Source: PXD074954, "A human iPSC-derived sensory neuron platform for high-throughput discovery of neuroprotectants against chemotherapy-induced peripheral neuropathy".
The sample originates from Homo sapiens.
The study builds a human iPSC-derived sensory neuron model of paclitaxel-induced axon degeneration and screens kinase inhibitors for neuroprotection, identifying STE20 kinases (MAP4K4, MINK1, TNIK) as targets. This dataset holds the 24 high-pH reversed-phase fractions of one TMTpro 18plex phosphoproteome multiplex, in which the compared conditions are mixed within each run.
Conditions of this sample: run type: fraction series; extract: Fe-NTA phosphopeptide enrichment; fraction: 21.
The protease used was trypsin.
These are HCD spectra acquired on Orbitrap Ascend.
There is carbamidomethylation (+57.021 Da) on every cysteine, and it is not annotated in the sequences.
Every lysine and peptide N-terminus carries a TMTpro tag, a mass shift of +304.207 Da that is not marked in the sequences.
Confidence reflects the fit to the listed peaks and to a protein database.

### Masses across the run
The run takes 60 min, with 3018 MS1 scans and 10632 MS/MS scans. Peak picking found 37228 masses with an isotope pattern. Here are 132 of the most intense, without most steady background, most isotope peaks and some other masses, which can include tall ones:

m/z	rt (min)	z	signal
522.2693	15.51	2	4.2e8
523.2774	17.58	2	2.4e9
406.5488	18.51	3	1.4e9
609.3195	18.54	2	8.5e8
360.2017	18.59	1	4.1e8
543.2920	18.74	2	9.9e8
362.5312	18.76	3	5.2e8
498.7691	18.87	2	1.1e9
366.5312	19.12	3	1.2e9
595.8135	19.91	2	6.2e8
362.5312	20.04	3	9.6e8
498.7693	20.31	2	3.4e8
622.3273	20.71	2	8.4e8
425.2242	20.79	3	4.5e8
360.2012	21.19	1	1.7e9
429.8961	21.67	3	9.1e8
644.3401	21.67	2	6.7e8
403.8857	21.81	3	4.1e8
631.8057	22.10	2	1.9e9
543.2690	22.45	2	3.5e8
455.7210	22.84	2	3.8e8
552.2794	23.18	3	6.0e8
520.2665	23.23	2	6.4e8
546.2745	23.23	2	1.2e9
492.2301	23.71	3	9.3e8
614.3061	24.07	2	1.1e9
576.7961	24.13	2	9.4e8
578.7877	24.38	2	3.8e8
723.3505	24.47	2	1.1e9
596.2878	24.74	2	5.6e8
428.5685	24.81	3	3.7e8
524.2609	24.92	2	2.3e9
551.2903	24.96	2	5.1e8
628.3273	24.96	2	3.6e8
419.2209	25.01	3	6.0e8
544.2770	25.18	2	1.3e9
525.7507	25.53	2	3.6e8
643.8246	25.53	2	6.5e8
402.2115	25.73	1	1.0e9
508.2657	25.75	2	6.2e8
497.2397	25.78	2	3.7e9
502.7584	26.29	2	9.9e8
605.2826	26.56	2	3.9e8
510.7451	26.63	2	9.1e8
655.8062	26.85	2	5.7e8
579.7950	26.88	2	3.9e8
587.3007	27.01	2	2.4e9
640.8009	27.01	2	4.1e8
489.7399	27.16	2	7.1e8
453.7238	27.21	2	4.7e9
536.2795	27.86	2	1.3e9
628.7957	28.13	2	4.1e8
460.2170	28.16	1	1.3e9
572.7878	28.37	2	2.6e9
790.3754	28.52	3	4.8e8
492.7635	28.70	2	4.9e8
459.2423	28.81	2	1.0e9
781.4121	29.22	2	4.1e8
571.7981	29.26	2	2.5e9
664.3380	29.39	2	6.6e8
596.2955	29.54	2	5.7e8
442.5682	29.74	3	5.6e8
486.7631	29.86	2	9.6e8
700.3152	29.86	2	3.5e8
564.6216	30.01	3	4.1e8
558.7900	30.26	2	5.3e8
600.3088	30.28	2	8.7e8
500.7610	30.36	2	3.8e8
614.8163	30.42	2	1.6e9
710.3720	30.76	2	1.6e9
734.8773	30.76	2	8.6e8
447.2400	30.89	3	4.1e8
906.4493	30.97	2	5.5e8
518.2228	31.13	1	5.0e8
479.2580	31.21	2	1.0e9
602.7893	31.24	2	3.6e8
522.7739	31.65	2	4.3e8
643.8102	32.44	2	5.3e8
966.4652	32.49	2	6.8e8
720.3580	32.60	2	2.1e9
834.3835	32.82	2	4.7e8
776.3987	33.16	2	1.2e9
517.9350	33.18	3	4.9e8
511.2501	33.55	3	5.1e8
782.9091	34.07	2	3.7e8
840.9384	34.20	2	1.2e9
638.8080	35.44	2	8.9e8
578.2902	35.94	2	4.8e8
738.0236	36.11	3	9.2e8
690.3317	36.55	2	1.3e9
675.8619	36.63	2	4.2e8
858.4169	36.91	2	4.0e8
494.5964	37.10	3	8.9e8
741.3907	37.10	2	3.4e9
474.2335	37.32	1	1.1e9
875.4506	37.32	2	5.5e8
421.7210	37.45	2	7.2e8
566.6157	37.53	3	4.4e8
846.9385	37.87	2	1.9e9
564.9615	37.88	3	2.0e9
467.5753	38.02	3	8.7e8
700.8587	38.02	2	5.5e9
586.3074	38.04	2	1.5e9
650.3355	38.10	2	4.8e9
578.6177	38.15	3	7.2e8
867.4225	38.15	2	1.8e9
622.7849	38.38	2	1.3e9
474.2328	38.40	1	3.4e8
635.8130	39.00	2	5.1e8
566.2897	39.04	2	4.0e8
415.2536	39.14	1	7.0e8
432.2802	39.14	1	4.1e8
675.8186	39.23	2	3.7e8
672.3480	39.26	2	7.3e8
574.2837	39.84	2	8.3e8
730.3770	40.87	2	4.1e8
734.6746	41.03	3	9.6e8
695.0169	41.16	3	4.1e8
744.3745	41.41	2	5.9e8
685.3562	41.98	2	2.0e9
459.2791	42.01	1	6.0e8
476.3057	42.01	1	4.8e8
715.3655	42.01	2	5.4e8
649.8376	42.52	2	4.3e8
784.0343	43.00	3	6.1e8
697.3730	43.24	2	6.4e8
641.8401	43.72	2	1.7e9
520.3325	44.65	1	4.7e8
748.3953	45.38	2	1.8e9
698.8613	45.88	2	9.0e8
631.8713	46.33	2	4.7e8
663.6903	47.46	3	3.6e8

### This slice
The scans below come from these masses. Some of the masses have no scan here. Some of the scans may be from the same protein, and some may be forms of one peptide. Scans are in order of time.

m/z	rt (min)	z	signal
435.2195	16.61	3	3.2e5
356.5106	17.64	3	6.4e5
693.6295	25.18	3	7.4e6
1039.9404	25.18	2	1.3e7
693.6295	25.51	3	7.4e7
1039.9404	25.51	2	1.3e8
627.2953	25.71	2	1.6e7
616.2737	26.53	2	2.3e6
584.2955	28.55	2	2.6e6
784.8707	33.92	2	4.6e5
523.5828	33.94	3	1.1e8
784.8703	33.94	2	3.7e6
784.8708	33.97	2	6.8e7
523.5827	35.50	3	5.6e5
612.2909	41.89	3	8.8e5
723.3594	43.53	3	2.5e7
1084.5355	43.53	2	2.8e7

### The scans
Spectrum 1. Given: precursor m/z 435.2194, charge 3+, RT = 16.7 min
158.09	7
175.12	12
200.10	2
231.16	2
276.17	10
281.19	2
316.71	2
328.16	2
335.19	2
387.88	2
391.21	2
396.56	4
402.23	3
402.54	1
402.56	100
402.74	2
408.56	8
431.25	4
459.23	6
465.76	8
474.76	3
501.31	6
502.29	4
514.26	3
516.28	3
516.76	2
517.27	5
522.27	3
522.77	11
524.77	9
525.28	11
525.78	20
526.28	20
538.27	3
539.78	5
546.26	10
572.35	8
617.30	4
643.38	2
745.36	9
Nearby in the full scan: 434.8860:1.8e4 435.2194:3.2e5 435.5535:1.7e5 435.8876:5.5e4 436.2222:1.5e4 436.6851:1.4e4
First choice: RGAASGGS(ph)TR (strong) / RGAASGGST(ph)R (very weak)
The fragments leave the site open.
Interpreted peaks, assuming the first:
158.09	7	y1-NH3
175.12	12	y1
200.10	2	internal-GAA
231.16	2	b1^2
276.17	10	y2
281.19	2	?
316.71	2	?
328.16	2	?
335.19	2	?
387.88	2	?
391.21	2	?
396.56	4	?
402.23	3	?
402.54	1	?
402.56	100	parent-H3PO4^3
402.74	2	b6^2
408.56	8	?
431.25	4	b7^2
459.23	6	y5-H3PO4
465.76	8	b8-H3PO4^2
474.76	3	?
501.31	6	b2-NH3
502.29	4	?
514.26	3	?
516.28	3	b9-H3PO4^2
516.76	2	?
517.27	5	?
522.27	3	?
522.77	11	?
524.77	9	?
525.28	11	?
525.78	20	?
526.28	20	?
538.27	3	?
539.78	5	?
546.26	10	y6-H3PO4
572.35	8	b3-NH3
617.30	4	y7-H3PO4
643.38	2	b4-NH3
745.36	9	y9-H3PO4

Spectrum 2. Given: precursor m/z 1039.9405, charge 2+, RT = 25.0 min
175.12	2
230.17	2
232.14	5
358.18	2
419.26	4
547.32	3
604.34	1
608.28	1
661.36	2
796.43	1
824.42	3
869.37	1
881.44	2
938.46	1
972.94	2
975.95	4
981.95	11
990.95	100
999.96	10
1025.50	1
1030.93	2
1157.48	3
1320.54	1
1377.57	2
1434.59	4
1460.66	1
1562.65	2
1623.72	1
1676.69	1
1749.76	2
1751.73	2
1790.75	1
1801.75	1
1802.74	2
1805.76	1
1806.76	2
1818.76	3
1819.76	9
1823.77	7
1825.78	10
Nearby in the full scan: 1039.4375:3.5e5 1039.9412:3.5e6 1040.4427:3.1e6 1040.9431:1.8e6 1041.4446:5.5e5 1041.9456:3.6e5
First choice: NQGGYGGSSSSSSYGS(ph)GR (very strong)
Interpreted peaks:
175.12	2	y1
230.17	2	?
232.14	5	y2
358.18	2	y4-H3PO4
419.26	4	b1
547.32	3	b2
604.34	1	b3
608.28	1	y6-H3PO4
661.36	2	b4
796.43	1	a5
824.42	3	b5
869.37	1	y9-H3PO4
881.44	2	b6
938.46	1	b7
972.94	2	?
975.95	4	?
981.95	11	?
990.95	100	parent-H3PO4^2
999.96	10	?
1025.50	1	b8
1030.93	2	parent-H2O^2
1157.48	3	y13-H3PO4
1320.54	1	y14-H3PO4
1377.57	2	y15-H3PO4
1434.59	4	y16-H3PO4
1460.66	1	b13
1562.65	2	y17-H3PO4
1623.72	1	b14
1676.69	1	?
1749.76	2	b16-H3PO4
1751.73	2	?
1790.75	1	?
1801.75	1	?
1802.74	2	?
1805.76	1	?
1806.76	2	?
1818.76	3	?
1819.76	9	?
1823.77	7	?
1825.78	10	?

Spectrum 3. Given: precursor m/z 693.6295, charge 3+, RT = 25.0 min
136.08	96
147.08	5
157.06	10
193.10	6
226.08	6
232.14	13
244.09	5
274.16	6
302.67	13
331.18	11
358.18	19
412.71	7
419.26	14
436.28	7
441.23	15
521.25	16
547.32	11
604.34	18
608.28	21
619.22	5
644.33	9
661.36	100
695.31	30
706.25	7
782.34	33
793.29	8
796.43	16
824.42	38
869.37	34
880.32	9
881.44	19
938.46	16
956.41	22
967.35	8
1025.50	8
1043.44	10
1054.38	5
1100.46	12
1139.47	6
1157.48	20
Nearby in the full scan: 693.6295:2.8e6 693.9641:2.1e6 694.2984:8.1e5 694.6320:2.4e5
The same neutral mass as scan 2, at another charge and at about the same time. Shared peaks include that scan's b2, b3, b4, b5, b6, b7, b8 and y2.
First choice: NQGGYGGSSSSSSYGS(ph)GR (very strong)
Interpreted peaks:
136.08	96	imm(Y)
147.08	5	?
157.06	10	?
193.10	6	?
226.08	6	?
232.14	13	y2
244.09	5	?
274.16	6	?
302.67	13	?
331.18	11	?
358.18	19	y4-H3PO4
412.71	7	?
419.26	14	b1
436.28	7	?
441.23	15	?
521.25	16	y5-H3PO4
547.32	11	b2
604.34	18	b3
608.28	21	y6-H3PO4
619.22	5	y5
644.33	9	b4-NH3
661.36	100	b4
695.31	30	y7-H3PO4
706.25	7	y6
782.34	33	y8-H3PO4
793.29	8	y7
796.43	16	a5
824.42	38	b5
869.37	34	y9-H3PO4
880.32	9	y8
881.44	19	b6
938.46	16	b7
956.41	22	y10-H3PO4
967.35	8	y9
1025.50	8	b8
1043.44	10	y11-H3PO4
1054.38	5	y10
1100.46	12	y12-H3PO4
1139.47	6	?
1157.48	20	y13-H3PO4

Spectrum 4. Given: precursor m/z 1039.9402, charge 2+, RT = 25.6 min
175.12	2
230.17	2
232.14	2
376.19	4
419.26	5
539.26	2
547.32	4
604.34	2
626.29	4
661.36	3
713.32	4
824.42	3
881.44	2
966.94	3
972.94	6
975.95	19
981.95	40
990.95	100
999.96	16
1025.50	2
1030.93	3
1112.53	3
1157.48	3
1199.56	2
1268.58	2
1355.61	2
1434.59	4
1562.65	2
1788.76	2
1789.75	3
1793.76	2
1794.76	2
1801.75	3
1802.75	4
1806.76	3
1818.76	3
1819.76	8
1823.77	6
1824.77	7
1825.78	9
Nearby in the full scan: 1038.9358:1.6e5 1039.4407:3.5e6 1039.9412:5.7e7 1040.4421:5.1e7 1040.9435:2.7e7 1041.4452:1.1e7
The same precursor as scan 2. A modification may sit on another residue here, which would move the fragments between the two sites. The peaks in common include scan 2's b2, b3, b4, b5, b6, b8, y1 and y2.
First choice: NQGGYGGSSSS(ph)SSYGSGR (strong)
Interpreted peaks:
175.12	2	y1
230.17	2	?
232.14	2	y2
376.19	4	y4
419.26	5	b1
539.26	2	y5
547.32	4	b2
604.34	2	b3
626.29	4	y6
661.36	3	b4
713.32	4	y7
824.42	3	b5
881.44	2	b6
966.94	3	?
972.94	6	?
975.95	19	?
981.95	40	?
990.95	100	parent-H3PO4^2
999.96	16	?
1025.50	2	b8
1030.93	3	parent-H2O^2
1112.53	3	b9
1157.48	3	y13-H3PO4
1199.56	2	b10
1268.58	2	b11-H3PO4
1355.61	2	b12-H3PO4
1434.59	4	y16-H3PO4
1562.65	2	y17-H3PO4
1788.76	2	?
1789.75	3	?
1793.76	2	?
1794.76	2	?
1801.75	3	?
1802.75	4	?
1806.76	3	?
1818.76	3	?
1819.76	8	?
1823.77	6	?
1824.77	7	?
1825.78	9	?

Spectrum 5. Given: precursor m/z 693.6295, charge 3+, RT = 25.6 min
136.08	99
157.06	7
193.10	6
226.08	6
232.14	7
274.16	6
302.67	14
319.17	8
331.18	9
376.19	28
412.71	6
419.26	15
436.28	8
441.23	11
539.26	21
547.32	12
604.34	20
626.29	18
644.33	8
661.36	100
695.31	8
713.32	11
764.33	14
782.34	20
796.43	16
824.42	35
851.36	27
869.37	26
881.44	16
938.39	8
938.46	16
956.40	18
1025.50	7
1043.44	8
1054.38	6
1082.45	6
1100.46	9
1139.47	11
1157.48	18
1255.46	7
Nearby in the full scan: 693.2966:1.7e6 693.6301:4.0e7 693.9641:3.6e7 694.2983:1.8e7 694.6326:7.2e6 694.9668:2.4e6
The same precursor as scan 3. A modification may sit on another residue here, which would move the fragments between the two sites. Shared peaks include that scan's b3, b4, b5, b6, b7, b8, y2 and y10.
First choice: NQGGYGGSSSS(ph)SSYGSGR (moderate) / NQGGYGGSSSSS(ph)SYGSGR (very weak) / NQGGYGGSSS(ph)SSSYGSGR (very weak)
The fragments leave the site open.
Interpreted peaks, assuming the first:
136.08	99	imm(Y)
157.06	7	?
193.10	6	?
226.08	6	?
232.14	7	y2
274.16	6	?
302.67	14	?
319.17	8	y3
331.18	9	?
376.19	28	y4
412.71	6	?
419.26	15	b1
436.28	8	?
441.23	11	?
539.26	21	y5
547.32	12	b2
604.34	20	b3
626.29	18	y6
644.33	8	b4-NH3
661.36	100	b4
695.31	8	y7-H2O
713.32	11	y7
764.33	14	?
782.34	20	y8-H3PO4
796.43	16	a5
824.42	35	b5
851.36	27	?
869.37	26	y9-H3PO4
881.44	16	b6
938.39	8	?
938.46	16	b7
956.40	18	y10-H3PO4
1025.50	7	b8
1043.44	8	y11-H3PO4
1054.38	6	y10
1082.45	6	?
1100.46	9	y12-H3PO4
1139.47	11	?
1157.48	18	y13-H3PO4
1255.46	7	y13

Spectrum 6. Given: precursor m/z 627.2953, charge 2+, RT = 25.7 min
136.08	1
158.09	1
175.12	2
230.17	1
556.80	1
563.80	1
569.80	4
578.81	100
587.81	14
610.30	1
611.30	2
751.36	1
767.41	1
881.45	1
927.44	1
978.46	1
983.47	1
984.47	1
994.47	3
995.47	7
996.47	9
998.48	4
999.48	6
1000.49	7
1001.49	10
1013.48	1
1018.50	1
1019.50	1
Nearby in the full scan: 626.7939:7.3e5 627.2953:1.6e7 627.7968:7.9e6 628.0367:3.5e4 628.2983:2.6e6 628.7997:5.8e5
First choice: TAS(ph)GYGGTR (weak) / T(ph)ASGYGGTR (very weak)
The fragments leave the site open.
Interpreted peaks, assuming the first:
136.08	1	imm(Y)
158.09	1	y1-NH3
175.12	2	y1
230.17	1	?
556.80	1	?
563.80	1	?
569.80	4	?
578.81	100	?
587.81	14	?
610.30	1	y6
611.30	2	?
751.36	1	?
767.41	1	?
881.45	1	?
927.44	1	?
978.46	1	?
983.47	1	?
984.47	1	?
994.47	3	?
995.47	7	?
996.47	9	?
998.48	4	?
999.48	6	?
1000.49	7	?
1001.49	10	?
1013.48	1	?
1018.50	1	?
1019.50	1	?

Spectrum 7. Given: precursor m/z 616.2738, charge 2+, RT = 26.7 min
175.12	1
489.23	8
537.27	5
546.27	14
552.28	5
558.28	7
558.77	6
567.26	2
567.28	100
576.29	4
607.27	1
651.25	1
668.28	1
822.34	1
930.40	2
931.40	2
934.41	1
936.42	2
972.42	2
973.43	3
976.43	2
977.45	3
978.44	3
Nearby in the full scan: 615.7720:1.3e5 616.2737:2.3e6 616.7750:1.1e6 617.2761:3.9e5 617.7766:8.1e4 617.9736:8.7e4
First choice: unidentified

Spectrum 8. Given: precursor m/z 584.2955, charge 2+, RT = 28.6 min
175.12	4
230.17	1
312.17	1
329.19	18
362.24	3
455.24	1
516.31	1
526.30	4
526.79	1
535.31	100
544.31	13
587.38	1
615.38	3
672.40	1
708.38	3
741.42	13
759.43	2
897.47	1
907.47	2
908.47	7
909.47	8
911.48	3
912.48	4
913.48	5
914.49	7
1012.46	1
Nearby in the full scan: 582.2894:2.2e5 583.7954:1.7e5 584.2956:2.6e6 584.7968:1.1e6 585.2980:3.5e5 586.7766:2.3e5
First choice: GPGVGS(ph)PGR (very strong)
Interpreted peaks:
175.12	4	y1
230.17	1	?
312.17	1	y3-NH3
329.19	18	y3
362.24	3	b1
455.24	1	y5-H3PO4
516.31	1	b3
526.30	4	?
526.79	1	?
535.31	100	parent-H3PO4^2
544.31	13	?
587.38	1	a4
615.38	3	b4
672.40	1	b5
708.38	3	y8-H3PO4
741.42	13	b6-H3PO4
759.43	2	?
897.47	1	?
907.47	2	?
908.47	7	?
909.47	8	?
911.48	3	?
912.48	4	?
913.48	5	?
914.49	7	?
1012.46	1	?

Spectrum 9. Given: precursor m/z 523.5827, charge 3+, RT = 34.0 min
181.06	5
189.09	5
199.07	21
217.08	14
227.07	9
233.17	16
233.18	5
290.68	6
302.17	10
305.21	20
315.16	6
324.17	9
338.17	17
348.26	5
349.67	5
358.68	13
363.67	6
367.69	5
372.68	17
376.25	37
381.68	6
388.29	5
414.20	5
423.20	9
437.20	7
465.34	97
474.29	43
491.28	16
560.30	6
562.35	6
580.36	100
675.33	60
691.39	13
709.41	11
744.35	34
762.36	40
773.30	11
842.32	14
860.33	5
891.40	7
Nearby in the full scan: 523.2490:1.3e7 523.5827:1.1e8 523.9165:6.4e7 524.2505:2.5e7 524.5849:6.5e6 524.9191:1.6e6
First choice: GEDS(ph)SEEK (strong) / GES(ph)DSEEK (very weak)
The peaks leave doubt about the order of one residue pair.
Interpreted peaks, assuming the first:
181.06	5	?
189.09	5	?
199.07	21	?
217.08	14	?
227.07	9	?
233.17	16	?
233.18	5	?
290.68	6	y2^2
302.17	10	?
305.21	20	intact tag
315.16	6	?
324.17	9	?
338.17	17	?
348.26	5	?
349.67	5	?
358.68	13	?
363.67	6	?
367.69	5	?
372.68	17	?
376.25	37	?
381.68	6	?
388.29	5	?
414.20	5	?
423.20	9	?
437.20	7	?
465.34	97	?
474.29	43	?
491.28	16	b2
560.30	6	?
562.35	6	y2-H2O
580.36	100	y2
675.33	60	b4-H3PO4
691.39	13	y3-H2O
709.41	11	y3
744.35	34	?
762.36	40	b5-H3PO4
773.30	11	b4
842.32	14	b5-H2O
860.33	5	b5
891.40	7	b6-H3PO4

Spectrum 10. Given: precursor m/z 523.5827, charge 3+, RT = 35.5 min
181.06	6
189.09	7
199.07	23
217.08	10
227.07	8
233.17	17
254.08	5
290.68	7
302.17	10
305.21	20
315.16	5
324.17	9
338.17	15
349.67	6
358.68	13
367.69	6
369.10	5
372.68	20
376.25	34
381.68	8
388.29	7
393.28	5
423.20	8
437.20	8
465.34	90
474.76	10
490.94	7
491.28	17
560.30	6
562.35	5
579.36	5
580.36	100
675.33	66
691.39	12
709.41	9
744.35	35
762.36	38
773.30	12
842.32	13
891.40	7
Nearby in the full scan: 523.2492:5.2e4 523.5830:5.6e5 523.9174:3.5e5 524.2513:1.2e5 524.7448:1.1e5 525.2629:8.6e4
Same precursor as scan 9, but 2 min later. The peaks in common include that scan's b2, b4, y2, y2^2 and y3.
First choice: GEDS(ph)SEEK (strong)
Interpreted peaks:
181.06	6	?
189.09	7	internal-SE-CO
199.07	23	internal-SE-H2O
217.08	10	internal-SE
227.07	8	?
233.17	17	?
254.08	5	?
290.68	7	y2^2
302.17	10	?
305.21	20	intact tag
315.16	5	?
324.17	9	?
338.17	15	?
349.67	6	?
358.68	13	?
367.69	6	?
369.10	5	?
372.68	20	?
376.25	34	?
381.68	8	?
388.29	7	?
393.28	5	?
423.20	8	?
437.20	8	?
465.34	90	?
474.76	10	?
490.94	7	?
491.28	17	b2
560.30	6	?
562.35	5	y2-H2O
579.36	5	?
580.36	100	y2
675.33	66	b4-H3PO4
691.39	12	y3-H2O
709.41	9	y3
744.35	35	?
762.36	38	b5-H3PO4
773.30	12	b4
842.32	13	b5-H2O
891.40	7	b6-H3PO4

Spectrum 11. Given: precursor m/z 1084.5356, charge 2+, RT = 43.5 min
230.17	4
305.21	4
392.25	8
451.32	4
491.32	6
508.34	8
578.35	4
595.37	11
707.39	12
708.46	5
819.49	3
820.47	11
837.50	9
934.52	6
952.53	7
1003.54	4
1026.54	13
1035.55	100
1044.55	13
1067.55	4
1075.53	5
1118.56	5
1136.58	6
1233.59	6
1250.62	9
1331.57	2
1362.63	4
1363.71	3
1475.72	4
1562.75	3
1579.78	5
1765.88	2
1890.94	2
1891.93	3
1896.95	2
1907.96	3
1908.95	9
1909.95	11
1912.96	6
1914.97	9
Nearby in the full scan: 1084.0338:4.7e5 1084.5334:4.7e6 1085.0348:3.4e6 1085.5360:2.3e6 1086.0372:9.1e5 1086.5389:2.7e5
First choice: SVSEINS(ph)DDELSGK (very strong)
Interpreted peaks:
230.17	4	?
305.21	4	intact tag
392.25	8	b1
451.32	4	y1
491.32	6	b2
508.34	8	y2
578.35	4	b3
595.37	11	y3
707.39	12	b4
708.46	5	y4
819.49	3	y5-H2O
820.47	11	b5
837.50	9	y5
934.52	6	b6
952.53	7	y6
1003.54	4	b7-H3PO4
1026.54	13	?
1035.55	100	parent-H3PO4^2
1044.55	13	?
1067.55	4	y7
1075.53	5	parent-H2O^2
1118.56	5	b8-H3PO4
1136.58	6	y8-H3PO4
1233.59	6	b9-H3PO4
1250.62	9	y9-H3PO4
1331.57	2	b9
1362.63	4	b10-H3PO4
1363.71	3	y10-H3PO4
1475.72	4	b11-H3PO4
1562.75	3	b12-H3PO4
1579.78	5	y12-H3PO4
1765.88	2	?
1890.94	2	?
1891.93	3	?
1896.95	2	?
1907.96	3	?
1908.95	9	?
1909.95	11	?
1912.96	6	?
1914.97	9	?

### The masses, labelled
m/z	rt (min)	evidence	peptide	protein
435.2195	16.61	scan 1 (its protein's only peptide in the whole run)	RGAASGGS(ph)TR (site uncertain)	ADCY5 (rests on one peptide)
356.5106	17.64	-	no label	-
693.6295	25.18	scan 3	NQGGYGGSSSSSSYGS(ph)GR	HNRNPA1 (or a close relative)
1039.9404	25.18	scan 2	NQGGYGGSSSSSSYGS(ph)GR	HNRNPA1 (or a close relative)
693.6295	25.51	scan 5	NQGGYGGSSSS(ph)SSYGSGR (site uncertain)	HNRNPA1 (or a close relative)
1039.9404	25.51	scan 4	NQGGYGGSSSS(ph)SSYGSGR	HNRNPA1 (or a close relative)
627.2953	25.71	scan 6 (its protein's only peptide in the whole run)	TAS(ph)GYGGTR (site uncertain)	SARAF (rests on one peptide)
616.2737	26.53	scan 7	no label	-
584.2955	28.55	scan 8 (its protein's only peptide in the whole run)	GPGVGS(ph)PGR	ARHGEF25 (rests on one peptide)
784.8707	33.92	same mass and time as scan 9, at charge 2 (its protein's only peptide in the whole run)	GEDS(ph)SEEK	CHGB (rests on one peptide)
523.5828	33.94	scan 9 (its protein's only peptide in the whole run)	GEDS(ph)SEEK	CHGB (rests on one peptide)
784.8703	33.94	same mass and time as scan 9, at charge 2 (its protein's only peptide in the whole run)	GEDS(ph)SEEK	CHGB (rests on one peptide)
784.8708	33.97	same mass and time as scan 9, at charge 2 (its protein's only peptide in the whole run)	GEDS(ph)SEEK	CHGB (rests on one peptide)
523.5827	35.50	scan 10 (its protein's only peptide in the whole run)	GEDS(ph)SEEK	CHGB (rests on one peptide)
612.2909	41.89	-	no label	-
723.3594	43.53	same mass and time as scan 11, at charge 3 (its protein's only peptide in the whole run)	SVSEINS(ph)DDELSGK	TMF1 (rests on one peptide)
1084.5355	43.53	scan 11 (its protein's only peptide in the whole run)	SVSEINS(ph)DDELSGK	TMF1 (rests on one peptide)